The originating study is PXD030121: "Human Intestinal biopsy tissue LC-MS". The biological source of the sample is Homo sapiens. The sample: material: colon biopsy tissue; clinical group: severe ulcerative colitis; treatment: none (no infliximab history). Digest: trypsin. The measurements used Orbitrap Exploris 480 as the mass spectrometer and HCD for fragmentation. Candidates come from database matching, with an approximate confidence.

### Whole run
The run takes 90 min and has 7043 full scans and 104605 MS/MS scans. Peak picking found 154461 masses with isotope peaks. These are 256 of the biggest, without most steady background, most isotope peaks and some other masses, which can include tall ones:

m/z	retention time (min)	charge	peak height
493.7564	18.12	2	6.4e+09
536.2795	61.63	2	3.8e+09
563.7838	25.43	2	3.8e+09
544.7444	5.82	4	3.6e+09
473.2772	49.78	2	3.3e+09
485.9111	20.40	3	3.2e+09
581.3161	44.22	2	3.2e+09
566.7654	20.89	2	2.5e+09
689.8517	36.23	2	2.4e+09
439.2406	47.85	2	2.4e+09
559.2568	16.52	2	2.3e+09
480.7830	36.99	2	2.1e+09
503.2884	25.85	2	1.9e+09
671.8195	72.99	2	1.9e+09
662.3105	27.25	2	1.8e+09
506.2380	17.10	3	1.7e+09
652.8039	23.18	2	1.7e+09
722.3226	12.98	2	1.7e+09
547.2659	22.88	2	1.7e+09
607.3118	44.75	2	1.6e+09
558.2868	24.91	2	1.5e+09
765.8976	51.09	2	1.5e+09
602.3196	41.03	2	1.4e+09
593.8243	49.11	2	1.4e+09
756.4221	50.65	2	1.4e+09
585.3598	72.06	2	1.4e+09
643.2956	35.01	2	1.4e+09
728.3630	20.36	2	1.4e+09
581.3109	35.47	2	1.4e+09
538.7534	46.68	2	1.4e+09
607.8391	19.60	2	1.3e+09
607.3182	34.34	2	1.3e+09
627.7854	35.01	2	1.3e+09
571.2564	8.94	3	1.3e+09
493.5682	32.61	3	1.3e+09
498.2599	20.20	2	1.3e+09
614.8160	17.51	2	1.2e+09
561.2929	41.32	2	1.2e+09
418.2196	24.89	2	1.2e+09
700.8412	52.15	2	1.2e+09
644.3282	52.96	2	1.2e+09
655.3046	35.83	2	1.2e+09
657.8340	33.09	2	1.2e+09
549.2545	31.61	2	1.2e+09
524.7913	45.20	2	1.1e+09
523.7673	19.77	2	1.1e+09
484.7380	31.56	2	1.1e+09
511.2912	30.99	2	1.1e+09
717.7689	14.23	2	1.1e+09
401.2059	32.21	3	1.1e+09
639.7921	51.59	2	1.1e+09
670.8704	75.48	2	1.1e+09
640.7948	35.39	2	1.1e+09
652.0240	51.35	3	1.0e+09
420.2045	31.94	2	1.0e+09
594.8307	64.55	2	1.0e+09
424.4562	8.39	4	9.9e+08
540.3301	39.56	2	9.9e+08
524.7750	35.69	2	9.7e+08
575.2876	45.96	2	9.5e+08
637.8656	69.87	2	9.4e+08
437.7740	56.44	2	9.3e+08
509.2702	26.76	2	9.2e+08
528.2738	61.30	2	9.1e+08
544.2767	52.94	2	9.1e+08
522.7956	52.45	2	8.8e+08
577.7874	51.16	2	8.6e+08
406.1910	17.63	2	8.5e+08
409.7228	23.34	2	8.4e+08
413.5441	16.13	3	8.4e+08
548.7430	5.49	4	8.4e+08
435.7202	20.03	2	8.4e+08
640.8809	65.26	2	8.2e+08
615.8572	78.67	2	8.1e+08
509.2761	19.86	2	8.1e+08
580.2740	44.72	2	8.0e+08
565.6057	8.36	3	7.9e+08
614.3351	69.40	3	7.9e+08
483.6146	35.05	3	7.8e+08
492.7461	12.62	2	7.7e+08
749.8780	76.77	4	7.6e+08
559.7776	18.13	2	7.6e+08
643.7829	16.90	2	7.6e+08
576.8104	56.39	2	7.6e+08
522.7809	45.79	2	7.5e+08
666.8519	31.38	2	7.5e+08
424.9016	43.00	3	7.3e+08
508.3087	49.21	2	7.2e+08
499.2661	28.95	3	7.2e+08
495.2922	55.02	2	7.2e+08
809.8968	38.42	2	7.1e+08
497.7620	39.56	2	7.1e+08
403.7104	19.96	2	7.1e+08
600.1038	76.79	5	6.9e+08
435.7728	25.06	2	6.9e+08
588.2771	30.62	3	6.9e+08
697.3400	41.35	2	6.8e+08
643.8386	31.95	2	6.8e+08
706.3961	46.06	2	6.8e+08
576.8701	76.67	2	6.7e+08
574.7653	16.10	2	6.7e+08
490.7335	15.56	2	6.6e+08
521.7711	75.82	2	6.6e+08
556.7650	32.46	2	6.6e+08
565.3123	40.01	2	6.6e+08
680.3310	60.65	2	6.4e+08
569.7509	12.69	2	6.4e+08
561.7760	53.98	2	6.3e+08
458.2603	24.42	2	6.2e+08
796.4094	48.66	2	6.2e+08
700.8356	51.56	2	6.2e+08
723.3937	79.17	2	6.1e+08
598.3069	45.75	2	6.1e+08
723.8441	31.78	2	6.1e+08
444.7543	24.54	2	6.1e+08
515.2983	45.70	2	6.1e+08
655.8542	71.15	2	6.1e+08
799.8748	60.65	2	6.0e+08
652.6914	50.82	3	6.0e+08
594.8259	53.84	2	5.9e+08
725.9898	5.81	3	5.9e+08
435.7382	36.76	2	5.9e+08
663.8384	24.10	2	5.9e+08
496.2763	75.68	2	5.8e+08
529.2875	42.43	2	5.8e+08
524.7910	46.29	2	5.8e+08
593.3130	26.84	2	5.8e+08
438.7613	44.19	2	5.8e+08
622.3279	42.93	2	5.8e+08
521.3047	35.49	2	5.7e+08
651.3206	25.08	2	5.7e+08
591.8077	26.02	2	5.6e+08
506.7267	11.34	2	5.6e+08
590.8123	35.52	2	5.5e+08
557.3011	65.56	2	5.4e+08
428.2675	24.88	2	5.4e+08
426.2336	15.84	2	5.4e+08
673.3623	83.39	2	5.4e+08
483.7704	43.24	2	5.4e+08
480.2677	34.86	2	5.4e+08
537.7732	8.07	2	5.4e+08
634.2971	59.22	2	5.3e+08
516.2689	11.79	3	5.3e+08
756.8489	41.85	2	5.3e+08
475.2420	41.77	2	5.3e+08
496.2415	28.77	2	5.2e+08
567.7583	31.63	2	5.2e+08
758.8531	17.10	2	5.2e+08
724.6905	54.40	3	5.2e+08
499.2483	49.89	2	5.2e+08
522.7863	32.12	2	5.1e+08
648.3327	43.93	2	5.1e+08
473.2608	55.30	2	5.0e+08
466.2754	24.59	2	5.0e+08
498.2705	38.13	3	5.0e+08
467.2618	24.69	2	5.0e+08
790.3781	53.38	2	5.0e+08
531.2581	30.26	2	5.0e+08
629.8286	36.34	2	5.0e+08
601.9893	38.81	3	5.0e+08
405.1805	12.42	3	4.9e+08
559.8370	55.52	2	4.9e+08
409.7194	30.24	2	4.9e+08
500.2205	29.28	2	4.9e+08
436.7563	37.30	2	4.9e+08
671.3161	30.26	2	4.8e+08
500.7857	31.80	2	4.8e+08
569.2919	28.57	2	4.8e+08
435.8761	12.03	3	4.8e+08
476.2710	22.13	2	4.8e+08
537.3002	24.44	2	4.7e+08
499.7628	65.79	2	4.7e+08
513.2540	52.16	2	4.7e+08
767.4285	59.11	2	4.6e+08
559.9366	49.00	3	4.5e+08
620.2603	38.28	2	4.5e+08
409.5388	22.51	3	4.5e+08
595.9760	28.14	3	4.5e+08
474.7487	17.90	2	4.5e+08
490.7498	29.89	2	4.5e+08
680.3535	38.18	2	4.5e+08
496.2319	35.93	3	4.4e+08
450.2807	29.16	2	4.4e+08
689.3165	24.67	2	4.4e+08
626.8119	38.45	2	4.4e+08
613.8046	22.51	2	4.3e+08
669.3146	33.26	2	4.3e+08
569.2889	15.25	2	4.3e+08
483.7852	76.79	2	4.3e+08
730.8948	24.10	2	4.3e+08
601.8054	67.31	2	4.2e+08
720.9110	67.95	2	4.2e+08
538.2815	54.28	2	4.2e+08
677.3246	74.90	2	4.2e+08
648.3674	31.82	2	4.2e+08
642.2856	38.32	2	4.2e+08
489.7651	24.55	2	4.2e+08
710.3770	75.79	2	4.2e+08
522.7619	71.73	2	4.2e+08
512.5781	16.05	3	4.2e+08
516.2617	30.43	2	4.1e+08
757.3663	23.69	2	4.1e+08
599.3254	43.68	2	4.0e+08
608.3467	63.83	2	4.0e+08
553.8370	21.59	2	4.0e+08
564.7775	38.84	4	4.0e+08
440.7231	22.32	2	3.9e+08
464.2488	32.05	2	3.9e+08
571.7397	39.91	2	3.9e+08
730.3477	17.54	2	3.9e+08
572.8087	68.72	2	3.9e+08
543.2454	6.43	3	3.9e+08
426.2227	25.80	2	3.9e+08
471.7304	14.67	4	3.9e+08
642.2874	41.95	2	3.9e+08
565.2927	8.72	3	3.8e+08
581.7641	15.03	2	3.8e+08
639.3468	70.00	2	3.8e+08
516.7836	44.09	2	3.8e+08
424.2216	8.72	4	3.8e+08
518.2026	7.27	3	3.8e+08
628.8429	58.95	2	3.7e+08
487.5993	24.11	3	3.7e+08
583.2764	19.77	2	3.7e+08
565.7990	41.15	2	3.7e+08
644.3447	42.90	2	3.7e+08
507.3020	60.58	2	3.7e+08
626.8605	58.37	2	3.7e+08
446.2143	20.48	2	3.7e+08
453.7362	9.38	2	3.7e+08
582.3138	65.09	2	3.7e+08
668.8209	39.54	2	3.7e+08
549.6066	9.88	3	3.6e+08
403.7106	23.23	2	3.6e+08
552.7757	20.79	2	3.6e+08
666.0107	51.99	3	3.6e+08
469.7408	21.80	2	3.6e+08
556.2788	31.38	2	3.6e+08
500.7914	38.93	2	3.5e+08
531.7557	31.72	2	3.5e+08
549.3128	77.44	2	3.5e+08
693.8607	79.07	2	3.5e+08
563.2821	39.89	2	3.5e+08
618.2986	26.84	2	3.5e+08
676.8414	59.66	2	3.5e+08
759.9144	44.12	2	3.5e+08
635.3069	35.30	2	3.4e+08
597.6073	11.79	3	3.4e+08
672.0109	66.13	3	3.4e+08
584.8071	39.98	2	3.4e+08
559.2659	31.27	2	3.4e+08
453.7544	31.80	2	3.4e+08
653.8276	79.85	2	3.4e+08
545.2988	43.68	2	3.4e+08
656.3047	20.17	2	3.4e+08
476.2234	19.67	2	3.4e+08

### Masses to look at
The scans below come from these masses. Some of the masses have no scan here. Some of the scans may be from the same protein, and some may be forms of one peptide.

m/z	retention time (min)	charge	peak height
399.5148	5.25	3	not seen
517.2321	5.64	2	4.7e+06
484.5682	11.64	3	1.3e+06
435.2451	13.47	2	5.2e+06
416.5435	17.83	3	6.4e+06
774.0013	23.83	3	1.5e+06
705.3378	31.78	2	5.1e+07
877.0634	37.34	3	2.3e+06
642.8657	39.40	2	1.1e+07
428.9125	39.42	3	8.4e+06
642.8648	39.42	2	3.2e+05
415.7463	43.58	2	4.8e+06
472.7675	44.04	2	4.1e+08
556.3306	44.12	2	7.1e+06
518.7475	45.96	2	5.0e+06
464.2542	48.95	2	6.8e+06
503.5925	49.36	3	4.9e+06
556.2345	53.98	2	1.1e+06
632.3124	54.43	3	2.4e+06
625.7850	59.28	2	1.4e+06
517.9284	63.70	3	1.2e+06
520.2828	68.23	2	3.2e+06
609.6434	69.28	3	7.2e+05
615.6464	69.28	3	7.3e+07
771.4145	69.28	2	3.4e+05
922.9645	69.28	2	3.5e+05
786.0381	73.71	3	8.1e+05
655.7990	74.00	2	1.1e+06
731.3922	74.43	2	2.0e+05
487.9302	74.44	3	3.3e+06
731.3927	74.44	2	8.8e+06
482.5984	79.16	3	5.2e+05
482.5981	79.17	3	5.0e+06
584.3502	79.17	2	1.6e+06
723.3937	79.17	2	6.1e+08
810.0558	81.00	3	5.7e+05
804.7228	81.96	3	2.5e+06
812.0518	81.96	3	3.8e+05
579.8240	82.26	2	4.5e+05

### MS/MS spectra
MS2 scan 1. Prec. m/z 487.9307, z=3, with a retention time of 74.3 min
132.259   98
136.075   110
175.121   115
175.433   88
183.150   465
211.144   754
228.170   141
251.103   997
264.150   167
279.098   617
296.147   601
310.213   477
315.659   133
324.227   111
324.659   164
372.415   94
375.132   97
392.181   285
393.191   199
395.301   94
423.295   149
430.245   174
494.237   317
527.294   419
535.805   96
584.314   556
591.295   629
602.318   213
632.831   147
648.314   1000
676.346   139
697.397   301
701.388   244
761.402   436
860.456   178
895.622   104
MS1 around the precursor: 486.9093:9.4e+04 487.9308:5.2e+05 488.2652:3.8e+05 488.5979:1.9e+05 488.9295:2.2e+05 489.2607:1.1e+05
Peak assignments:
y1 +R	175.121
y3 +AM[Oxidation]	393.191
y4 +T	494.237
y5 +P	591.295
y5++	296.147
y6 +G	648.314
y6++	324.659
y7 +L	761.402
y8 +V	860.456
y10++ +PL	535.805
b2 +DY	279.098
b3 +L	392.181
b5 +PL	602.318
b6 +V	701.388
y5-CH4SO++	264.150
y6-H2O++	315.659
y7-CH4SO	697.397
y10-NH3++	527.294
b5-H2O	584.314
a2	251.103
internal LP-CO	183.150
internal LP	211.144
internal PLV	310.213
internal LPL	324.227
internal LPLV	423.295
imm. Y	136.075
Proposed peptide: DYLPLVLGPTAM[Oxidation]R
Conf.: 0.99

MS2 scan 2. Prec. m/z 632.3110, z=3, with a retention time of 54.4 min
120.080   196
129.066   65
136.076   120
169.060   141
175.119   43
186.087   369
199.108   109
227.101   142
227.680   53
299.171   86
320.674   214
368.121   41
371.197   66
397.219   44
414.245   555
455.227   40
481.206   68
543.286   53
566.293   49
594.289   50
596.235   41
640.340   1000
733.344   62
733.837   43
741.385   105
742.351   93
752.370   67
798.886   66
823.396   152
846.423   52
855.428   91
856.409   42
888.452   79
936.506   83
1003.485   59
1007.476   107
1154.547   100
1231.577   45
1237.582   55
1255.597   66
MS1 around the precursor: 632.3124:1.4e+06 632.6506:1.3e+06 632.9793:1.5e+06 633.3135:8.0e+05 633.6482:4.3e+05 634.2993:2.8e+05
Peak assignments:
y1 +R	175.119
y4 +PAA	414.245
y5 +E	543.286
y6 +P	640.340
y6++	320.674
y7 +T	741.385
y7++	371.197
y8 +F	888.452
y9 +D	1003.485
y13++	742.351
y14++ +L	798.886
y15++ +L	855.428
b2 +GQ	186.087
b3 +L	299.171
b9	1007.476
b10 +F	1154.547
b11 +T	1255.597
y4-NH3	397.219
y13-H2O++	733.344
y13-NH3++	733.837
y15-H2O++	846.423
b2-NH3	169.060
b11-H2O	1237.582
internal TP	199.108
internal PE	227.101
internal DHD	368.121
internal LDHD	481.206
imm. F	120.080
Proposed peptide: GQLLDHDLDFTPEPAAR
Conf.: 0.99

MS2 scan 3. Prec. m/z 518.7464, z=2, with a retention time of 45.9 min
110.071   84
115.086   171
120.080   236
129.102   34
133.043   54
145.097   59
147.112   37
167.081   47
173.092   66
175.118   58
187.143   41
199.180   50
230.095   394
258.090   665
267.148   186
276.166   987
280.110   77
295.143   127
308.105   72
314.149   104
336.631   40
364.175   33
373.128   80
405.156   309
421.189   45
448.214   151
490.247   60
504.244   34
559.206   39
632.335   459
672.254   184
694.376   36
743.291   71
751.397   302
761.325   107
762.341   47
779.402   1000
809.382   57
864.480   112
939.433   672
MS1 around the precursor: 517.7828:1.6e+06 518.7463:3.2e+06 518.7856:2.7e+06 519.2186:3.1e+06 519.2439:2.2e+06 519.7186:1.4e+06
Peak assignments:
y1 +R	175.118
y2 +T	276.166
y4 +GD	448.214
y6 +LA	632.335
y7 +F	779.402
y8 +C[Carbamidomethyl]	939.433
b2 +PC[Carbamidomethyl]	258.090
b3 +F	405.156
b7	761.325
a2	230.095
internal C[Carbamidomethyl]F-CO	280.110
internal C[Carbamidomethyl]F	308.105
internal C[Carbamidomethyl]FL	421.189
imm. F	120.080
imm. C(cam)	133.043
Proposed peptide: PC[Carbamidomethyl]FLAGDTR
Conf.: 0.99

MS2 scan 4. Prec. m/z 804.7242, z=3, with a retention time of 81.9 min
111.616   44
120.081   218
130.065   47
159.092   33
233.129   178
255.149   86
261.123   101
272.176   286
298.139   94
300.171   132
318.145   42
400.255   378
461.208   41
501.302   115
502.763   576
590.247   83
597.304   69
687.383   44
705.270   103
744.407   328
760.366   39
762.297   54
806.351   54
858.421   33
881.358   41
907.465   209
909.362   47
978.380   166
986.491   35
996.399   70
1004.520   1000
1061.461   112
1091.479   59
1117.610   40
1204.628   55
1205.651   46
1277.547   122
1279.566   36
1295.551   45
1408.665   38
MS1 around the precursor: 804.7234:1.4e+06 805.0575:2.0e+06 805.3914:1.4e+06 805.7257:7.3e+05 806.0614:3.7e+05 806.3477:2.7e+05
Peak assignments:
y4	400.255
y5 +T	501.302
y6 +W	687.383
y7 +G	744.407
y8 +Y	907.465
y9 +P	1004.520
y9++	502.763
y10 +L	1117.610
y11 +S	1204.628
b2 +WL	300.171
b5 +PAE	597.304
b6 +Y	760.366
b9 +EDG	1061.461
b11 +FS	1295.551
b11-H2O	1277.547
a2	272.176
internal PY-CO	233.129
internal PY	261.123
internal PAE	298.139
internal PYG	318.145
internal PAEYE	590.247
internal PAEYED	705.270
imm. F	120.081
imm. W	159.092
Proposed peptide: WLPAEYEDGFSLPYGWTPGVK
Conf.: 0.99

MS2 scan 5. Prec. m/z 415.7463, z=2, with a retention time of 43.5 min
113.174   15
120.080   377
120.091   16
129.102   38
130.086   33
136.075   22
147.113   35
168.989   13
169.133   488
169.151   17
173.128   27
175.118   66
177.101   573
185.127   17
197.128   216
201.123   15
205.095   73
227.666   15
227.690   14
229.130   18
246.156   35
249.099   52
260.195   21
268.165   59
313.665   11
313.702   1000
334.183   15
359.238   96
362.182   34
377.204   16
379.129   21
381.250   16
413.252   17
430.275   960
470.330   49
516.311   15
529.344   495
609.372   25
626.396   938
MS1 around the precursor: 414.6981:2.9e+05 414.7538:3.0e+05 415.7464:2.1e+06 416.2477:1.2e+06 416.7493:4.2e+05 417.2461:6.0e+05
Peak assignments:
y1 +R	175.118
y2 +A	246.156
y3 +L	359.238
y4 +A	430.275
y5 +V	529.344
y6 +P	626.396
y6++	313.702
b2 +GF	205.095
y2-NH3	229.130
y4-NH3	413.252
y6-NH3	609.372
a2	177.101
internal PV-CO	169.133
internal AL	185.127
internal PV	197.128
internal PVA	268.165
internal PVAL	381.250
imm. F	120.080
Proposed peptide: GFPVALAR
Conf.: 0.99

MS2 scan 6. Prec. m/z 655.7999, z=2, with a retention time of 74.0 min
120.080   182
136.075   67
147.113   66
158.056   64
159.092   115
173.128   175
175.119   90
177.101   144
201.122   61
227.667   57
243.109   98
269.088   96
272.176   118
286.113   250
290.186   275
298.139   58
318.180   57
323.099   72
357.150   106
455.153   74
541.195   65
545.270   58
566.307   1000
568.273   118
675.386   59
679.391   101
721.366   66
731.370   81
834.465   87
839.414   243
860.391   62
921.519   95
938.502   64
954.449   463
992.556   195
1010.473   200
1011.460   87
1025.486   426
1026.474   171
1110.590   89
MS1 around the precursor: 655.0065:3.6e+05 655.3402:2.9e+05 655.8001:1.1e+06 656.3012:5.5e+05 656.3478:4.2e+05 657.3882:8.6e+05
Peak assignments:
y1 +R	175.119
y4 +PFF	566.307
y5 +I	679.391
y6 +C[Carbamidomethyl]	839.414
y7 +D	954.449
y8 +A	1025.486
b1 +[Carbamyl]-N	158.056
b2 +Q	286.113
b3 +A	357.150
y9-H2O++	568.273
b2-NH3	269.088
b4-NH3	455.153
imm. F	120.080
Proposed peptide: [Carbamyl]-NQADC[Carbamidomethyl]IPFFR
Conf.: 0.85

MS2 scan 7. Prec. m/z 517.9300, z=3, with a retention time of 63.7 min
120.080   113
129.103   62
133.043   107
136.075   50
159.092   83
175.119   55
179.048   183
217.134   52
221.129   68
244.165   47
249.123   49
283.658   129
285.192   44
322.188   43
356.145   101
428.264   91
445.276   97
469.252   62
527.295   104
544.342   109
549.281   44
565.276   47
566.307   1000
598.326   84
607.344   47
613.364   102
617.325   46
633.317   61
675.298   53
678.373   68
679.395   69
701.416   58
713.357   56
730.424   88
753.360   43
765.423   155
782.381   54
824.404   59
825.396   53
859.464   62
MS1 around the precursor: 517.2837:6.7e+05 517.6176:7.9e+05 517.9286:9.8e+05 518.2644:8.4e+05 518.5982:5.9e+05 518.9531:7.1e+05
Compared with scan 6, this peptide measures about 241.18 Da heavier. Shared peaks include that scan's y1, y4 and y5. Moved by the same mass: that scan's b2 to 527.295 (b4 here), b3 to 598.326 (b5 here).
Peak assignments:
y1 +R	175.119
y2 +F	322.188
y3 +F	469.252
y4 +P	566.307
y4++	283.658
y5 +I	679.395
b2 +IK[Carbamyl]	285.192
b4 +NQ	527.295
b5 +A	598.326
b6 +D	713.357
y4-NH3	549.281
imm. F	120.080
imm. C(cam)	133.043
Proposed peptide: IK[Carbamyl]NQADC[Carbamidomethyl]IPFFR
Conf.: 0.70
Other contenders: [Carbamyl]-IKNQADC[Carbamidomethyl]IPFFR - 0.20
The doubt is over which residue is modified.

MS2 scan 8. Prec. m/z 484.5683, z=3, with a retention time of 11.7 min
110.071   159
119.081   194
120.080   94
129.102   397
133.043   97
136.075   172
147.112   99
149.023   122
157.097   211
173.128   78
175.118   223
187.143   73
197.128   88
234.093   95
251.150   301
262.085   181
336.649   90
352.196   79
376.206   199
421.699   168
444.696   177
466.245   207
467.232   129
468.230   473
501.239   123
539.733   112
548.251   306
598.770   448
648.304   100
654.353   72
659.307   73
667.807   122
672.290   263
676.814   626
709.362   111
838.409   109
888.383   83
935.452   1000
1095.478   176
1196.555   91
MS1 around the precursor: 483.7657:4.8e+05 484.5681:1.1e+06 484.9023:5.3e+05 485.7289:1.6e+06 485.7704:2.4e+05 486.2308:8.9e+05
Peak assignments:
y1 +R	175.118
y5	709.362
y6 +E	838.409
y7 +P	935.452
y7++	468.230
y8 +C[Carbamidomethyl]	1095.478
y8++	548.251
y9++ +T	598.770
y10++ +V	648.304
y11++ +G	676.814
b2 +VG	157.097
y8-NH3++	539.733
y11-H2O++	667.807
a2	129.102
internal TC[Carbamidomethyl]	262.085
imm. C(cam)	133.043
imm. Y	136.075
Proposed peptide: VGVTC[Carbamidomethyl]PEQDKYR
Conf.: 0.99

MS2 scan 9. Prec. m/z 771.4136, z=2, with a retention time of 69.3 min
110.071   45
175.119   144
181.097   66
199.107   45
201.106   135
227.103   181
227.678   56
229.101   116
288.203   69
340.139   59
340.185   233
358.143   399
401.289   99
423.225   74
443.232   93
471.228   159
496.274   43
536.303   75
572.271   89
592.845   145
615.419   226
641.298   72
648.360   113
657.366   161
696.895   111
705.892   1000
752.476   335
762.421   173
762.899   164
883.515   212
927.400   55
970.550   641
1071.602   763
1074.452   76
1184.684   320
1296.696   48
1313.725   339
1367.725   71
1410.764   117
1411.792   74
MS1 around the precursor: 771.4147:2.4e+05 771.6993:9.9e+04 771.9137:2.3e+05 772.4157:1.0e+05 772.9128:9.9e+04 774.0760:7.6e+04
Peak assignments:
y1 +R	175.119
y2 +L	288.203
y3 +L	401.289
y5 +TL	615.419
y6 +H	752.476
y7 +M	883.515
y8 +S	970.550
y9 +T	1071.602
y9++	536.303
y10 +L	1184.684
y10++	592.845
y11 +E	1313.725
y11++	657.366
y12 +P	1410.764
y12++	705.892
b2 +MP	229.101
b3 +E	358.143
b4 +L	471.228
b5 +T	572.271
b8 +SMH	927.400
y11-NH3	1296.696
y11-H2O++	648.360
b6-H2O	641.298
a2	201.106
a4	443.232
prec-NH3++	762.899
internal PE-CO	199.107
internal PE	227.103
internal PEL	340.185
imm. H	110.071
Proposed peptide: MPELTSMHTLLLR
Conf.: 0.99

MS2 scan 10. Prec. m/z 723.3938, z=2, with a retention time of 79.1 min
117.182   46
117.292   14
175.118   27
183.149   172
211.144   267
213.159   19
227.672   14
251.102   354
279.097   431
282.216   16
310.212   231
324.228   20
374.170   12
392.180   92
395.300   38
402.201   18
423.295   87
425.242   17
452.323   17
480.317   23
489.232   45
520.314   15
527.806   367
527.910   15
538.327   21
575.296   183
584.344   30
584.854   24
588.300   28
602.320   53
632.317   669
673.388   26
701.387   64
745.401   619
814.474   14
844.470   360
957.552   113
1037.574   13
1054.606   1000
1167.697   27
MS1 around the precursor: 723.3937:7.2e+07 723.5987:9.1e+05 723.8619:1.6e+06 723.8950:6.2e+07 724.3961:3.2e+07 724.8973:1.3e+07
Compared with scan 1, the neutral mass is about 16.00 Da lighter. Recurring here: that scan's b2, b3, b5, b6 and y1. Shifted by that mass, divided by the ion's charge: scan 1's y5 to 575.296, y6 to 632.317, y7 to 745.401, y8 to 844.470, y10++ to 527.806.
Peak assignments:
y1 +R	175.118
y5	575.296
y6 +G	632.317
y7 +L	745.401
y8 +V	844.470
y9 +L	957.552
y10 +P	1054.606
y10++	527.806
y11 +L	1167.697
y11++	584.344
b2 +DY	279.097
b3 +L	392.180
b4 +P	489.232
b5 +L	602.320
b6 +V	701.387
b7 +L	814.474
y10-NH3	1037.574
b3-H2O	374.170
a2	251.102
a6	673.388
internal LP-CO	183.149
internal LP	211.144
internal LV	213.159
internal PLV	310.212
internal LPL	324.228
internal LPLV	423.295
internal PLVLG	480.317
Proposed peptide: DYLPLVLGPTAMR
Conf.: 0.99

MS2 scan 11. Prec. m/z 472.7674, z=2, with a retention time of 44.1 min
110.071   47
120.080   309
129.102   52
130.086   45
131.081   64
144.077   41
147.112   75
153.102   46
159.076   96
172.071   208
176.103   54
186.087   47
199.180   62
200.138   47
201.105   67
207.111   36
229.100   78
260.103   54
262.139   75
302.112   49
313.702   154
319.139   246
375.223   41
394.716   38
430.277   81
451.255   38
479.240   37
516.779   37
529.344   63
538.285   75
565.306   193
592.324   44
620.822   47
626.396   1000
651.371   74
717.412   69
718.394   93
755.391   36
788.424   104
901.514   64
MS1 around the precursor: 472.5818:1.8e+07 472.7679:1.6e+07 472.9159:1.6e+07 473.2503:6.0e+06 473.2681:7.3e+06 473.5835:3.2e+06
Compared with scan 5, this peptide measures about 114.04 Da heavier. Shared peaks include scan 5's y4, y5, y6 and y6++. Shifted by that mass: that scan's b2 to 319.139 (b3 here).
Peak assignments:
y4	430.277
y5 +V	529.344
y6 +P	626.396
y6++	313.702
b2 +NG	172.071
b3 +F	319.139
b3-NH3	302.112
a2	144.077
imm. F	120.080
Proposed peptide: NGFPVALAR
Conf.: 0.99

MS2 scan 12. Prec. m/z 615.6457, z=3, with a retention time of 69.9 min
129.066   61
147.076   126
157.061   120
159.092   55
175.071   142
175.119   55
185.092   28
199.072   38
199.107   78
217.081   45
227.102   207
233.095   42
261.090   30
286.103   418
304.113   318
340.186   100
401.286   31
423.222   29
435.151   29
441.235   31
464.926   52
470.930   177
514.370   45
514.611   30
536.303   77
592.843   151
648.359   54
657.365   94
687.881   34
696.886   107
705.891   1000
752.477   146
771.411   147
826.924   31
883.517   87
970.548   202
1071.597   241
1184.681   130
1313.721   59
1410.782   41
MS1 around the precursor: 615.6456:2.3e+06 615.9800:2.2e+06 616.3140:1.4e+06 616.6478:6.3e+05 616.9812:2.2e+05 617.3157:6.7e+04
Relative to scan 9, this peptide measures about 303.10 Da heavier. The two peak together, so the shorter may have broken off the longer in the ion source. Shared peaks include scan 9's y9, y9++, y10, y10++, y11, y11++, y12 and y12++.
Peak assignments:
y1 +R	175.119
y3 +LL	401.286
y4 +L	514.370
y6 +HT	752.477
y7 +M	883.517
y8 +S	970.548
y9 +T	1071.597
y9++	536.303
y10 +L	1184.681
y10++	592.843
y11 +E	1313.721
y11++	657.365
y12 +P	1410.782
y12++	705.891
y13++ +M	771.411
y13+++	514.611
b2 +SS	175.071
b3 +E	304.113
b4 +M	435.151
y11-H2O++	648.359
y12-H2O++	696.886
y14-H2O++	826.924
b2-H2O	157.061
b3-H2O	286.103
a2	147.076
internal SE-H2O	199.072
internal PE-CO	199.107
internal SE	217.081
internal PE	227.102
internal EM-CO	233.095
internal EM	261.090
internal PEL	340.186
internal PELT	441.235
Proposed peptide: SSEMPELTSMHTLLLR
Conf.: 0.99

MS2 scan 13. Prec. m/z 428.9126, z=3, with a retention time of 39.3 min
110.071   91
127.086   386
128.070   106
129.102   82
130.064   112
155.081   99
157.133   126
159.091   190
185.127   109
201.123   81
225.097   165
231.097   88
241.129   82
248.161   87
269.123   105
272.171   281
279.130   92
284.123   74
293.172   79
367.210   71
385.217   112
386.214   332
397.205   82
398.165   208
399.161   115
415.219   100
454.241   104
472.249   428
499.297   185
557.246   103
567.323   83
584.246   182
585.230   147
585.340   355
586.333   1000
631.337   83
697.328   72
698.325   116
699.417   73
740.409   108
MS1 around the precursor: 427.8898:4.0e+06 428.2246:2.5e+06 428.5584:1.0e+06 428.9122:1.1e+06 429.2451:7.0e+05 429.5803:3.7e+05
Peak assignments:
y2 +PR	272.171
y3 +N	386.214
y4 +L	499.297
y5 +S	586.333
b2 +LA	185.127
b4 +TE	415.219
b6 +LK[Carbamyl]	699.417
y6-NH3	740.409
b4-H2O	397.205
a2	157.133
Proposed peptide: LATELK[Carbamyl]SLNPR
Conf.: 0.90

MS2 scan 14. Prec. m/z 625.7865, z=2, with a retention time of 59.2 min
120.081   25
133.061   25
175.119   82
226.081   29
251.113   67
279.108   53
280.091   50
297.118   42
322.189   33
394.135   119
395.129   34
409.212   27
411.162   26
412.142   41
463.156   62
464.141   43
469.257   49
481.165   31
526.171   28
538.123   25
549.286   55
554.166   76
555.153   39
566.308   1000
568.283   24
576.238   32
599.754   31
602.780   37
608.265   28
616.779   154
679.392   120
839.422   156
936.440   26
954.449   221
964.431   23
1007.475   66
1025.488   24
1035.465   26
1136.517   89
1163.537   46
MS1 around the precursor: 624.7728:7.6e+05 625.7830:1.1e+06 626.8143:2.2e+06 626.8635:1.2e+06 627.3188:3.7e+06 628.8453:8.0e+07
Peak assignments:
y1 +R	175.119
y2 +F	322.189
y3 +F	469.257
y4 +P	566.308
y5 +I	679.392
y6 +C[Carbamidomethyl]	839.422
y7 +D	954.449
y8 +A	1025.488
b2 +N[Ammonia-loss]Q	226.081
b3 +A	297.118
b4 +D	412.142
y4-NH3	549.286
y7-H2O	936.440
y8-H2O	1007.475
y9-NH3	1136.517
b3-H2O	279.108
b3-NH3	280.091
b4-H2O	394.135
b5-H2O	554.166
b5-NH3	555.153
prec-H2O++	616.779
imm. F	120.081
Proposed peptide: N[Ammonia-loss]QADC[Carbamidomethyl]IPFFR
Conf.: 0.40
Other contenders: NQ[Ammonia-loss]ADC[Carbamidomethyl]IPFFR - 0.30
The doubt is over which residue is modified.

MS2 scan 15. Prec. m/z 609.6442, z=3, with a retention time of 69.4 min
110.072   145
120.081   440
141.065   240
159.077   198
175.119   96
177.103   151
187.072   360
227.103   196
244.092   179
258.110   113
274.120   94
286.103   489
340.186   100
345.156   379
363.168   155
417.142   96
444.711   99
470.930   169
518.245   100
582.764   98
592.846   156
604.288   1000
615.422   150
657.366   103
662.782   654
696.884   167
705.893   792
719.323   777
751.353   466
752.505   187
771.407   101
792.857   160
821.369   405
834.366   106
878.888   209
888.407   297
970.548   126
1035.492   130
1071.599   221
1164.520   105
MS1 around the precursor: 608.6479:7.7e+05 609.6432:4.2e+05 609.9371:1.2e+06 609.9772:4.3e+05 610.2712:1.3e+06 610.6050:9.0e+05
Peak assignments:
y1 +R	175.119
y5	615.422
y8 +SMH	970.548
y9 +T	1071.599
y10++ +L	592.846
y11++ +E	657.366
y12++ +P	705.893
y13++ +M	771.407
b3 +S[Dehydrated]SE	286.103
b4 +M	417.142
y12-H2O++	696.884
a3	258.110
internal PEL	340.186
imm. H	110.072
Proposed peptide: S[Dehydrated]SEMPELTSMHTLLLR
Conf.: 0.35
Other contenders: SS[Dehydrated]EMPELTSMHTLLLR - 0.35; SSE[Dehydrated]MPELTSMHTLLLR - 0.25
The doubt is over which residue is modified.

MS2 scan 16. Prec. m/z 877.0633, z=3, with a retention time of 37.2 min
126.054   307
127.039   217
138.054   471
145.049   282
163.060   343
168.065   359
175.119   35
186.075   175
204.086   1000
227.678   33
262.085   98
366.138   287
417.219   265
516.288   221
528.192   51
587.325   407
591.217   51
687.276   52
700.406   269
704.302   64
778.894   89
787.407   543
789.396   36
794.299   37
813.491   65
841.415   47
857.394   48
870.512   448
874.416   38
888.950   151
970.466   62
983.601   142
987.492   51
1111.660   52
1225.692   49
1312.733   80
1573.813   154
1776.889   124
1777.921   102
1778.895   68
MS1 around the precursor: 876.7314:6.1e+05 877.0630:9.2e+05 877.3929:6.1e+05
Peak assignments:
y1 +R	175.119
y3 +NQ	417.219
y4 +V	516.288
y5 +A	587.325
y6 +L	700.406
y7 +L	813.491
y8 +G	870.512
y9 +L	983.601
y10 +Q	1111.660
y11 +N	1225.692
y12 +S	1312.733
b2 +NM[Oxidation]	262.085
b5 +SNQ	591.217
b6 +L	704.302
b8 +GL	874.416
b9 +L	987.492
b6-NH3	687.276
b9-NH3	970.466
HexNAc fragment	138.054
HexNAc-2H2O	168.065
HexNAc-H2O	186.075
HexNAc	204.086
HexHexNAc	366.138
Hex2HexNAc	528.192
Y0++	787.407
Y1++	888.950
Y0	1573.813
Y1	1776.889
Proposed peptide: N[Glycan:HexNAc2Hex4]M[Oxidation]SNQLGLLAVNQR at M+1
Conf.: 0.90

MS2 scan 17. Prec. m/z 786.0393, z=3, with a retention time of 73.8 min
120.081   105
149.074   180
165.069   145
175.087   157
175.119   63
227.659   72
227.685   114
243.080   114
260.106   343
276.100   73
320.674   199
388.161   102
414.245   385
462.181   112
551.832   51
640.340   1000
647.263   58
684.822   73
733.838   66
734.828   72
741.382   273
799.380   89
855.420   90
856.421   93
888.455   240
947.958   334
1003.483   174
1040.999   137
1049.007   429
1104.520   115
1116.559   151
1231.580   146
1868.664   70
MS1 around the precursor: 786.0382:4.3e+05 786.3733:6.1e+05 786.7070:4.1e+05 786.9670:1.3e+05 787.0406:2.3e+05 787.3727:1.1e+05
Relative to scan 2, this peptide measures about 461.18 Da heavier. The peaks in common include that scan's y1, y4, y6, y6++, y7, y8, y9 and y15++. Shifted by that mass: scan 2's b2 to 647.263 (b5 here).
Peak assignments:
y1 +R	175.119
y4 +PAA	414.245
y6 +PE	640.340
y6++	320.674
y7 +T	741.382
y8 +F	888.455
y9 +D	1003.483
y10 +L	1116.559
y11 +D	1231.580
y12++ +H	684.822
y15++ +LLD	855.420
y17++ +GQ	947.958
y18++ +W[Oxidation]	1049.007
b2 +MQ	260.106
b3 +W[Oxidation]	462.181
b5 +GQ	647.263
b12++	734.828
y13-NH3++	733.838
y19-NH3++	1104.520
b2-NH3	243.080
internal QW[Oxidation]G	388.161
imm. F	120.081
Proposed peptide: MQW[Oxidation]GQLLDHDLDFTPEPAAR
Conf.: 0.90
Other contenders: M[Oxidation]QWGQLLDHDLDFTPEPAAR - 0.10
The doubt is over which residue is modified.

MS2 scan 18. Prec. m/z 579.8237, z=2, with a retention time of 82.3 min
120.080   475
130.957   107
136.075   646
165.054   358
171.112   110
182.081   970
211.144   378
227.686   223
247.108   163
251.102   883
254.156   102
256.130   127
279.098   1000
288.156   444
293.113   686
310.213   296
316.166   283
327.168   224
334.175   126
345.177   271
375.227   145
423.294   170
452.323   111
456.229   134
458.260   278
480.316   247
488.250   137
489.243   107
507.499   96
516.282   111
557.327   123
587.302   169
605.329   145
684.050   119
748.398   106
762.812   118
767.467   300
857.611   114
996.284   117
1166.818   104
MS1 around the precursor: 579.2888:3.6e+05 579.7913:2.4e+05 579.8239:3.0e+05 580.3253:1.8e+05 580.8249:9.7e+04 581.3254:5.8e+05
Relative to scan 10, this peptide measures about 287.14 Da lighter. The peaks in common include scan 10's b2. Moved by the same mass: that scan's y5 to 288.156 (y3 here), y6 to 345.177 (y4 here), y7 to 458.260 (y5 here), y8 to 557.327 (y6 here), y10 to 767.467 (y8 here).
Peak assignments:
y3 +PTA	288.156
y4 +G	345.177
y5 +L	458.260
y6 +V	557.327
y8 +PL	767.467
b2 +DY	279.098
y4-H2O	327.168
a2	251.102
internal GPT	256.130
internal PLV	310.213
internal LPLV	423.294
internal PLVLG	480.316
imm. Y	136.075
Proposed peptide: DYLPLVLGPTA
Conf.: 0.99

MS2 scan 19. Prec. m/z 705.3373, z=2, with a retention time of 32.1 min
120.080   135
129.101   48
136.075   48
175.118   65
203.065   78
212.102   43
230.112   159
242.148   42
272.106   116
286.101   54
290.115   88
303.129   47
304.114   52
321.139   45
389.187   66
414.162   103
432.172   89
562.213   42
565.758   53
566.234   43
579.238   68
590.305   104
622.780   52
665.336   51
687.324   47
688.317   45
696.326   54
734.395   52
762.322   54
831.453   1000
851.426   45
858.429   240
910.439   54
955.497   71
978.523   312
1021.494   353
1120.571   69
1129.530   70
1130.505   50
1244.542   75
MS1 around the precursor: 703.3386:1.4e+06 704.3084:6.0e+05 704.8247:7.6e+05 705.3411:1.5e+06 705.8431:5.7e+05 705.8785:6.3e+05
Peak assignments:
y1 +R	175.118
y8	858.429
y9 +Y	1021.494
y10 +V	1120.571
b3 +ASM	290.115
b4 +V	389.187
b3-H2O	272.106
prec-H2O++	696.326
imm. Y	136.075
Proposed peptide: ASMVYGSEEPLAR
Conf.: 0.80

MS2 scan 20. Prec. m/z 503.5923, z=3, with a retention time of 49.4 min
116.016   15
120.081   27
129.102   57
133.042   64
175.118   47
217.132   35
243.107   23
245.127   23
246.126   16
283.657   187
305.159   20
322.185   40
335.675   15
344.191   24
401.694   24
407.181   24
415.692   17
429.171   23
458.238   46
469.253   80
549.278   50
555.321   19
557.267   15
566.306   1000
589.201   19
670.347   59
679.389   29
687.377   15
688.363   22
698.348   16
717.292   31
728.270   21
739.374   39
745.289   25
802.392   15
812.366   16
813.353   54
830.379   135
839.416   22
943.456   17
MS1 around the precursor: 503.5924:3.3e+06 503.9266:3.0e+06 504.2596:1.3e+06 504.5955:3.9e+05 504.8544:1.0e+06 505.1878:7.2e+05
Compared with scan 6, this peptide measures about 198.17 Da heavier. Shared peaks include scan 6's y1, y4, y5 and y6. Shifted by that mass: scan 6's b3 to 555.321 (b5 here).
Peak assignments:
y1 +R	175.118
y2 +F	322.185
y3 +F	469.253
y4 +P	566.306
y4++	283.657
y5 +I	679.389
y6 +C[Carbamidomethyl]	839.416
y11++	698.348
b5	555.321
b6 +D	670.347
b6++	335.675
b7 +C[Carbamidomethyl]	830.379
b7++	415.692
b8 +I	943.456
y2-NH3	305.159
y4-NH3	549.278
b7-H2O	812.366
b7-NH3	813.353
b7-NH3++	407.181
internal PF-CO	217.132
internal NQ	243.107
internal PF	245.127
internal NQAD	429.171
imm. F	120.081
imm. C(cam)	133.042
Proposed peptide: IKNQADC[Carbamidomethyl]IPFFR
Conf.: 0.99

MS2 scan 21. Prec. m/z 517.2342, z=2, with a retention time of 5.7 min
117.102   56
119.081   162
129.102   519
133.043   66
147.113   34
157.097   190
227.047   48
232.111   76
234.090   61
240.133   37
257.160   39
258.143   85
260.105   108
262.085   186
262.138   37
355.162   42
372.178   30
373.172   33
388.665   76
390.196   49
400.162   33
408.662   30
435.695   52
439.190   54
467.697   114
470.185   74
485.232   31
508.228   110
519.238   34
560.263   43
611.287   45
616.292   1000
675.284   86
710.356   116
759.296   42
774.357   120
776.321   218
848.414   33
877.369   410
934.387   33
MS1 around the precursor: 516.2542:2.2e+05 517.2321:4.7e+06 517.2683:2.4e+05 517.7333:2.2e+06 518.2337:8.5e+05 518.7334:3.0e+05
Peak assignments:
y1 +K	147.113
y2 +D	262.138
y3 +Q	390.196
y4 +E	519.238
y5 +P	616.292
y6 +C[Carbamidomethyl]	776.321
y6++	388.665
y7 +T	877.369
y7++	439.190
b2 +GV	157.097
b3 +T	258.143
y3-NH3	373.172
y6-NH3	759.296
b3-H2O	240.133
b4-H2O	400.162
a2	129.102
prec-H2O++	508.228
internal TC[Carbamidomethyl]-CO	234.090
internal TC[Carbamidomethyl]	262.085
internal PEQ	355.162
internal PEQD	470.185
imm. C(cam)	133.043
Proposed peptide: GVTC[Carbamidomethyl]PEQDK
Conf.: 0.99

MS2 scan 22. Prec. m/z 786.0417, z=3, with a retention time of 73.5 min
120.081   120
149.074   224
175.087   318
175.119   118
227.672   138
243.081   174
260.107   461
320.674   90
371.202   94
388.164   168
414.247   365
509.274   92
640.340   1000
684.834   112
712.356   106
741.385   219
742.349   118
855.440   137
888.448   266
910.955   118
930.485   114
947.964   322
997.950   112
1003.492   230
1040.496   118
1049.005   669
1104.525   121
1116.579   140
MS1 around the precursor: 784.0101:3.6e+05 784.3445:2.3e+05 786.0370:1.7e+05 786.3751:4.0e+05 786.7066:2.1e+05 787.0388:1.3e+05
Same precursor as scan 17 and at about the same time. Shared peaks include that scan's y6++, y7, y8, y9, y10, y12++, y17++ and y18++.
Peak assignments:
y1 +R	175.119
y4 +PAA	414.247
y6 +PE	640.340
y6++	320.674
y7 +T	741.385
y7++	371.202
y8 +F	888.448
y9 +D	1003.492
y10 +L	1116.579
y12++ +HD	684.834
y13++ +D	742.349
y15++ +LL	855.440
y17++ +GQ	947.964
y18++ +W[Oxidation]	1049.005
b2 +MQ	260.107
y16-NH3++	910.955
y18-NH3++	1040.496
y19-NH3++	1104.525
b2-NH3	243.081
internal QW[Oxidation]G	388.164
imm. F	120.081
Proposed peptide: MQW[Oxidation]GQLLDHDLDFTPEPAAR
Conf.: 0.99

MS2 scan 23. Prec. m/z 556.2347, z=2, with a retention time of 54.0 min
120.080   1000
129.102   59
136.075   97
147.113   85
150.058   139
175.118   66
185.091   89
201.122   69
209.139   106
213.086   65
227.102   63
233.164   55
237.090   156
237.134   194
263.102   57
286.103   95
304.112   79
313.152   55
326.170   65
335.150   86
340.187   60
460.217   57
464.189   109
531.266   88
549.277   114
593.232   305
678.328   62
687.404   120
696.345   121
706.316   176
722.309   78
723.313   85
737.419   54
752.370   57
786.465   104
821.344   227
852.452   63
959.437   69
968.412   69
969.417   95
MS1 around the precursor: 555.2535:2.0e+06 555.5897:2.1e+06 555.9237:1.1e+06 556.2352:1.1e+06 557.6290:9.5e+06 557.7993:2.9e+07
Compared with scan 12, the neutral mass is about 733.46 Da lighter. Recurring here: that scan's b3. Shifted by that mass: scan 12's y7 to 150.058 (y1 here), y8 to 237.090 (y2 here).
Peak assignments:
y1 +M	150.058
y2 +S	237.090
b3 +SSE	304.112
b3-H2O	286.103
Proposed peptide: SSEMPELTSM
Conf.: 0.65

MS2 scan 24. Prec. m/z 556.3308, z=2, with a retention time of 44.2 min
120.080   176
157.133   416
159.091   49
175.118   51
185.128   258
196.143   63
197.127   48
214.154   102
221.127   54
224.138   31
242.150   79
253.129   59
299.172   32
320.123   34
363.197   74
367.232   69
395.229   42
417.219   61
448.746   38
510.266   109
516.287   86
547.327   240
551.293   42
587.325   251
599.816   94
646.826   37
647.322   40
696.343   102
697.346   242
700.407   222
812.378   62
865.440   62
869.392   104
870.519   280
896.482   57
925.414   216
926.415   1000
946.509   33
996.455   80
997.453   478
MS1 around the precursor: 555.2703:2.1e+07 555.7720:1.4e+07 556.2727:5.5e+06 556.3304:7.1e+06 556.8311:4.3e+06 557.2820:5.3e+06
Peak assignments:
y1 +R	175.118
y3 +NQ	417.219
y4 +V	516.287
y5 +A	587.325
y6 +L	700.407
y8 +GL	870.519
b2 +QL	242.150
b3 +G	299.172
b2-H2O	224.138
b4-NH3	395.229
a2	214.154
prec-H2O++	547.327
Proposed peptide: QLGLLAVNQR
Conf.: 0.99

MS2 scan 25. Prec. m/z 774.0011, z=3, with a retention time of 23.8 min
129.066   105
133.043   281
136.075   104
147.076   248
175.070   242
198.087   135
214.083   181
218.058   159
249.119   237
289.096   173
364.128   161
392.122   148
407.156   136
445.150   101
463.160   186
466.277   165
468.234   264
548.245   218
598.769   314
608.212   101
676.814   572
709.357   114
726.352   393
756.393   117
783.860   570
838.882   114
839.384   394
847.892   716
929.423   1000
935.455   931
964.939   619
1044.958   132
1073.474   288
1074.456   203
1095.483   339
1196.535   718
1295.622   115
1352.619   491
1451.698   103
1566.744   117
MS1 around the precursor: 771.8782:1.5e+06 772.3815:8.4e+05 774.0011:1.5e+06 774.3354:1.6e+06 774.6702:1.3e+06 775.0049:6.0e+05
Compared with scan 8, the neutral mass is about 868.30 Da heavier. Shared peaks include scan 8's y5, y7, y7++, y8, y8++, y9++ and y11++.
Peak assignments:
y3 +KYR	466.277
y5 +QD	709.357
y7 +PE	935.455
y7++	468.234
y8 +C[Carbamidomethyl]	1095.483
y8++	548.245
y9 +T	1196.535
y9++	598.769
y10 +V	1295.622
y11 +G	1352.619
y11++	676.814
y12 +V	1451.698
y12++	726.352
y13 +D	1566.744
y13++	783.860
y14++ +Q	847.892
y15++ +Y	929.423
y16++ +A	964.939
y17++ +C[Carbamidomethyl]	1044.958
y18++ +G	1073.474
b2 +SS	175.070
b4 +GC[Carbamidomethyl]	392.122
b5 +A	463.160
y14-H2O++	838.882
y14-NH3++	839.384
b3-H2O	214.083
b5-H2O	445.150
b6-H2O	608.212
a2	147.076
a4	364.128
internal GC[Carbamidomethyl]	218.058
internal GC[Carbamidomethyl]A	289.096
internal YQD	407.156
imm. C(cam)	133.043
imm. Y	136.075
Proposed peptide: SSGC[Carbamidomethyl]AYQDVGVTC[Carbamidomethyl]PEQDKYR
Conf.: 0.99

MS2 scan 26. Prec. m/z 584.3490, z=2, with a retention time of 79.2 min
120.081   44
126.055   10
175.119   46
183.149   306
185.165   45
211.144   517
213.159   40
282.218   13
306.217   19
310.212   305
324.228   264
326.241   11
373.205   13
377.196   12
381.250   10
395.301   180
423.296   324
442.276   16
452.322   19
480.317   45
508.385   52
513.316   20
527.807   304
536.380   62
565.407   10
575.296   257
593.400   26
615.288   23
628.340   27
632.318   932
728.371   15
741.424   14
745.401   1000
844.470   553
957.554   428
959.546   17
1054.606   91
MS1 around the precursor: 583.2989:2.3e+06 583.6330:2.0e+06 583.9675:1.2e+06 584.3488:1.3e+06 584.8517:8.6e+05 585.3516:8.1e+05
Compared with scan 10, this peptide measures about 278.09 Da lighter. The two peak together, so the shorter may have broken off the longer in the ion source. The peaks in common include scan 10's y1, y5, y6, y7, y8, y9, y10 and y10++. Shifted by that mass: scan 10's b4 to 211.144 (b2 here), b5 to 324.228 (b3 here), b6 to 423.296 (b4 here), b7 to 536.380 (b5 here).
Peak assignments:
y1 +R	175.119
y3 +AM	377.196
y5 +PT	575.296
y6 +G	632.318
y7 +L	745.401
y7++	373.205
y8 +V	844.470
y9 +L	957.554
y10 +P	1054.606
y10++	527.807
b2 +LP	211.144
b3 +L	324.228
b4 +V	423.296
b5 +L	536.380
b6 +G	593.400
y6-NH3	615.288
y7-NH3	728.371
b3-H2O	306.217
a2	183.149
a4	395.301
a5	508.385
a6	565.407
internal LV-CO	185.165
internal LV	213.159
internal PLV	310.212
internal LVL	326.241
internal PLVLG	480.317
Proposed peptide: LPLVLGPTAMR
Conf.: 0.99

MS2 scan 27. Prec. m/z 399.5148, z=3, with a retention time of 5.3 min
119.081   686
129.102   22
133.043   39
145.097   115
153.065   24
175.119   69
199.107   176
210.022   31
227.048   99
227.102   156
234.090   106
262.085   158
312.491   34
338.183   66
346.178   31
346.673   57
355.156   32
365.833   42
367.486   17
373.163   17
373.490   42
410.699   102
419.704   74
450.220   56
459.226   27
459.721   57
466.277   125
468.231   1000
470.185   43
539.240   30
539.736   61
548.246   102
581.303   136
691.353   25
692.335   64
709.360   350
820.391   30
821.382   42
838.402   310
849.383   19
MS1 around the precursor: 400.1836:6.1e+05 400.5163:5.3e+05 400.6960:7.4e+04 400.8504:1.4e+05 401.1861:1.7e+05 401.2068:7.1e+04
Against scan 8, this peptide measures about 255.16 Da lighter. Shared peaks include that scan's y1, y5, y6, y7++ and y8++.
Peak assignments:
y1 +R	175.119
y2 +Y	338.183
y3 +K	466.277
y4 +D	581.303
y5 +Q	709.360
y6 +E	838.402
y6++	419.704
y7++ +P	468.231
y7+++	312.491
y8++ +C[Carbamidomethyl]	548.246
y8+++	365.833
b2 +TC[Carbamidomethyl]	262.085
y5-H2O	691.353
y5-NH3	692.335
y5-H2O++	346.178
y5-NH3++	346.673
y6-H2O	820.391
y6-NH3	821.382
y6-H2O++	410.699
y7-H2O++	459.226
y7-NH3++	459.721
y8-H2O++	539.240
y8-NH3++	539.736
a2	234.090
internal PE-CO	199.107
internal PE	227.102
internal PEQD	470.185
imm. C(cam)	133.043
Proposed peptide: TC[Carbamidomethyl]PEQDKYR
Conf.: 0.99

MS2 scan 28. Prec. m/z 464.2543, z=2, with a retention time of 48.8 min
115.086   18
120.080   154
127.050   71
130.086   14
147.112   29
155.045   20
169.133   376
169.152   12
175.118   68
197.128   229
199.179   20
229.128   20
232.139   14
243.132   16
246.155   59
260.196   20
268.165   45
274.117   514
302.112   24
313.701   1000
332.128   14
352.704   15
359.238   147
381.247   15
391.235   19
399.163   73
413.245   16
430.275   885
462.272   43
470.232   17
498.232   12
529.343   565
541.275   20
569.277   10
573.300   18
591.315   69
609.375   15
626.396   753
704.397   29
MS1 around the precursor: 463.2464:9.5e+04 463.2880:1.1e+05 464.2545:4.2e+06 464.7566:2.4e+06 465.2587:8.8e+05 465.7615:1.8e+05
Relative to scan 11, the neutral mass is about 17.03 Da lighter. Shared peaks include scan 11's y4, y5, y6 and y6++. Shifted by that mass: that scan's b2 to 155.045, b3 to 302.112.
Peak assignments:
y1 +R	175.118
y2 +A	246.155
y3 +L	359.238
y4 +A	430.275
y5 +V	529.343
y6 +P	626.396
y6++	313.701
b2 +N[Ammonia-loss]G	155.045
b3 +F	302.112
b4 +P	399.163
b5 +V	498.232
y2-NH3	229.128
y4-NH3	413.245
y6-NH3	609.375
a2	127.050
a3	274.117
internal PV-CO	169.133
internal PV	197.128
internal PVA	268.165
internal PVAL	381.247
imm. F	120.080
Proposed peptide: N[Ammonia-loss]GFPVALAR
Conf.: 0.70

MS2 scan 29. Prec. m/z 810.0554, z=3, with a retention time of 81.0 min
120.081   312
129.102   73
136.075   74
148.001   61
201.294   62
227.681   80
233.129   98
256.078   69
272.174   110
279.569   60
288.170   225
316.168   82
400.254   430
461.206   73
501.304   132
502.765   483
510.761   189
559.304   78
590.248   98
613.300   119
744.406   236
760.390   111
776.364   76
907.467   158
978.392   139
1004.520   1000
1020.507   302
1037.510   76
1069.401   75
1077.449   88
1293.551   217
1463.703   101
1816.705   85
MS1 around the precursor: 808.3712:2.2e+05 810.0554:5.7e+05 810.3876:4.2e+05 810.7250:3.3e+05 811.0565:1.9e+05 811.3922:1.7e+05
Relative to scan 4, this peptide measures about 15.99 Da heavier. The peaks in common include that scan's y4, y5, y7, y8, y9 and y9++. Shifted by that mass: that scan's b2 to 316.168, b5 to 613.300, b6 to 776.364, b9 to 1077.449.
Peak assignments:
y4	400.254
y5 +T	501.304
y7 +GW	744.406
y8 +Y	907.467
y9 +P	1004.520
y9++	502.765
y10++ +L	559.304
b2 +W[Oxidation]L	316.168
b5 +PAE	613.300
b6 +Y	776.364
b9 +EDG	1077.449
y1-H2O	129.102
b11-H2O	1293.551
a2	288.170
internal PAEY	461.206
internal PAEYE	590.248
imm. F	120.081
imm. Y	136.075
Proposed peptide: W[Oxidation]LPAEYEDGFSLPYGWTPGVK
Conf.: 0.65
Other contenders: WLP[Oxidation]AEYEDGFSLPYGWTPGVK - 0.10
The doubt is over which residue is modified.

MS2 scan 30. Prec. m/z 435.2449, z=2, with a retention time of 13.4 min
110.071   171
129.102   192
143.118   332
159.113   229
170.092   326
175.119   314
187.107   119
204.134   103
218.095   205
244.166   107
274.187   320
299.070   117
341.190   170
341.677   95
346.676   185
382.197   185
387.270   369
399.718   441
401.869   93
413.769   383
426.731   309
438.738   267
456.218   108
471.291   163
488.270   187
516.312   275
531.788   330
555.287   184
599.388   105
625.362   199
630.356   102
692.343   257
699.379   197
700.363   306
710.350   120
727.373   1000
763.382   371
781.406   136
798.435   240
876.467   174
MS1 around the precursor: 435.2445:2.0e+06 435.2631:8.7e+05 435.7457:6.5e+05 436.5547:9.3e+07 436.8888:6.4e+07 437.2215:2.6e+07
Peak assignments:
y1 +R	175.119
y2 +V	274.187
y3 +I	387.270
y4 +E	516.312
y5 +N	630.356
y6 +S[Dehydrated]	699.379
y6-H2O++	341.190
y6-NH3++	341.677
a2	143.118
prec-NH3++	426.731
Proposed peptide: AVS[Dehydrated]NEIVR
Conf.: 0.90

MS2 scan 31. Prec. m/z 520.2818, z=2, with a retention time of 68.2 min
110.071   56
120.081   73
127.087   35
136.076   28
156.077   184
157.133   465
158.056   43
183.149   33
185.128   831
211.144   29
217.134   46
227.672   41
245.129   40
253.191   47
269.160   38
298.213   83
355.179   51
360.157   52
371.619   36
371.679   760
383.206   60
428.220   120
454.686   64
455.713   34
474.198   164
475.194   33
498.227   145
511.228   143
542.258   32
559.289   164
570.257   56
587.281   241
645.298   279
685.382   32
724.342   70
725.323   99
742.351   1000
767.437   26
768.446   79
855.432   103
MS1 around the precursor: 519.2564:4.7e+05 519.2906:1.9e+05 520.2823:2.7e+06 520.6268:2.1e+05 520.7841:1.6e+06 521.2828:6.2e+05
Peak assignments:
y1 +H	156.077
y2 +L	269.160
y3 +N	383.206
y4 +D	498.227
y5 +F	645.298
y6 +P	742.351
y6++	371.679
y7 +L	855.432
y7++	428.220
b2 +AL	185.128
b3 +L	298.213
y6-H2O	724.342
y6-NH3	725.323
a2	157.133
internal LP-CO	183.149
internal LP	211.144
internal PF-CO	217.134
internal PF	245.129
internal PFD	360.157
internal PFDN	474.198
internal PFDNL	587.281
imm. H	110.071
imm. F	120.081
Proposed peptide: ALLPFDNLH
Conf.: 0.99

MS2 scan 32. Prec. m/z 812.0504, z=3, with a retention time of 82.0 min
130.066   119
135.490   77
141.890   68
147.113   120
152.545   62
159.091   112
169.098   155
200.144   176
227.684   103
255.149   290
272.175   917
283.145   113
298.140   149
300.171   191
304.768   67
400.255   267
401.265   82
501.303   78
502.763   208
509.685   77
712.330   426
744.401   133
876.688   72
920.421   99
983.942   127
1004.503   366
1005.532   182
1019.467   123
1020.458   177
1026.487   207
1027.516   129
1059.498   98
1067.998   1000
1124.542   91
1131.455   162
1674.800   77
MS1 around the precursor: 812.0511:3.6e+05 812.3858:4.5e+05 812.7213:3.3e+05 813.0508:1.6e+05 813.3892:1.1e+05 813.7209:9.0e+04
Compared with scan 4, the neutral mass is about 21.98 Da heavier. Shared peaks include scan 4's b2, y4, y5, y7, y9 and y9++.
Peak assignments:
y1 +K	147.113
y4 +PGV	400.255
y5 +T	501.303
y7 +GW	744.401
y9 +PY	1004.503
y9++	502.763
y15	1674.800
y17++ +EY	983.942
y18++ +A	1019.467
y19++ +P	1067.998
y19+++	712.330
y20++ +L	1124.542
b2 +WL	300.171
y19-NH3++	1059.498
a2	272.175
internal PA	169.098
internal PAE	298.140
imm. W	159.091
Proposed peptide: WLPAEYEDGFSLPYGWTPGVK and a sodium ion in place of a proton (+21.982 Da), position not fixed by the fragments
Conf.: 0.90

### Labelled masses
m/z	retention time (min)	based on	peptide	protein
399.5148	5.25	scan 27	TC[Carbamidomethyl]PEQDKYR	MPO
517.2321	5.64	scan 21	GVTC[Carbamidomethyl]PEQDK	MPO
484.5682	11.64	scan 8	VGVTC[Carbamidomethyl]PEQDKYR	MPO
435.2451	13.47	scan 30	AVS[Dehydrated]NEIVR	MPO
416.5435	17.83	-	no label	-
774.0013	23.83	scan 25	SSGC[Carbamidomethyl]AYQDVGVTC[Carbamidomethyl]PEQDKYR	MPO
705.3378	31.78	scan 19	ASMVYGSEEPLAR (uncertain)	MPO, if the peptide is right
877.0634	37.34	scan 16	N[Glycan:HexNAc2Hex4]M[Oxidation]SNQLGLLAVNQR at M+1	MPO
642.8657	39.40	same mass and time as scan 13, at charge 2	LATELK[Carbamyl]SLNPR	MPO
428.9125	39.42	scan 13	LATELK[Carbamyl]SLNPR	MPO
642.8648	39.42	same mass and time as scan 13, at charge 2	LATELK[Carbamyl]SLNPR	MPO
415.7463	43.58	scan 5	GFPVALAR	MPO
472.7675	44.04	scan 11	NGFPVALAR	MPO
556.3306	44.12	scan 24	QLGLLAVNQR	MPO
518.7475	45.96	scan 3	PC[Carbamidomethyl]FLAGDTR	MPO (or a close relative)
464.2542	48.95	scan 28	N[Ammonia-loss]GFPVALAR (uncertain)	MPO, if the peptide is right
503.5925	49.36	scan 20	IKNQADC[Carbamidomethyl]IPFFR	MPO
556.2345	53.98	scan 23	SSEMPELTSM (uncertain)	MPO, if the peptide is right
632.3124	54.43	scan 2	GQLLDHDLDFTPEPAAR	MPO
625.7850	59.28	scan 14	N[Ammonia-loss]QADC[Carbamidomethyl]IPFFR (only a guess)	MPO, if the peptide is right
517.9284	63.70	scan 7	IK[Carbamyl]NQADC[Carbamidomethyl]IPFFR (site uncertain)	MPO
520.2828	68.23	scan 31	ALLPFDNLH	MPO (or a close relative)
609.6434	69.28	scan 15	S[Dehydrated]SEMPELTSMHTLLLR (site uncertain)	MPO
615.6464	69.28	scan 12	SSEMPELTSMHTLLLR	MPO
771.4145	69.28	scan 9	MPELTSMHTLLLR	MPO
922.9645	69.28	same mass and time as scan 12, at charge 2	SSEMPELTSMHTLLLR	MPO
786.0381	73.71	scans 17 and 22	MQW[Oxidation]GQLLDHDLDFTPEPAAR	MPO
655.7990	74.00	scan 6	[Carbamyl]-NQADC[Carbamidomethyl]IPFFR	MPO
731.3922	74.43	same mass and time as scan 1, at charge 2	DYLPLVLGPTAM[Oxidation]R	MPO
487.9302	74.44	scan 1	DYLPLVLGPTAM[Oxidation]R	MPO
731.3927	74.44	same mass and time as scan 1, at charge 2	DYLPLVLGPTAM[Oxidation]R	MPO
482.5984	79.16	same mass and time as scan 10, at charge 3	DYLPLVLGPTAMR	MPO
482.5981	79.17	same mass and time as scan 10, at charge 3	DYLPLVLGPTAMR	MPO
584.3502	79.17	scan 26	LPLVLGPTAMR	MPO
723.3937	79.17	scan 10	DYLPLVLGPTAMR	MPO
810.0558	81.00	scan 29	W[Oxidation]LPAEYEDGFSLPYGWTPGVK (uncertain)	MPO, if the peptide is right
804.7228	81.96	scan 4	WLPAEYEDGFSLPYGWTPGVK	MPO
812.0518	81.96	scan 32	WLPAEYEDGFSLPYGWTPGVK with a sodium ion in place of a proton (+21.982 Da); the site is not settled	MPO
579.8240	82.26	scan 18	DYLPLVLGPTA	MPO

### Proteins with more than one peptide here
- Scans 1, 2, 3, 4, 5, 6, 7, 8, 9, 10, 11, 12, 13, 15, 16, 17, 18, 20, 21, 22, 24, 25, 26, 27, 30, 31 and 32: 22 peptides of Myeloperoxidase (MPO, P05164). These scans cover residues 155-174, 198-218, 220-236, 253-272, 303-314, 355-368, 375-383, 397-421, 426-436 and 461-473 of its 745 residues. 2 of the peptides could also come from a close relative. Scans 14, 19, 23, 28 and 29 may belong here too.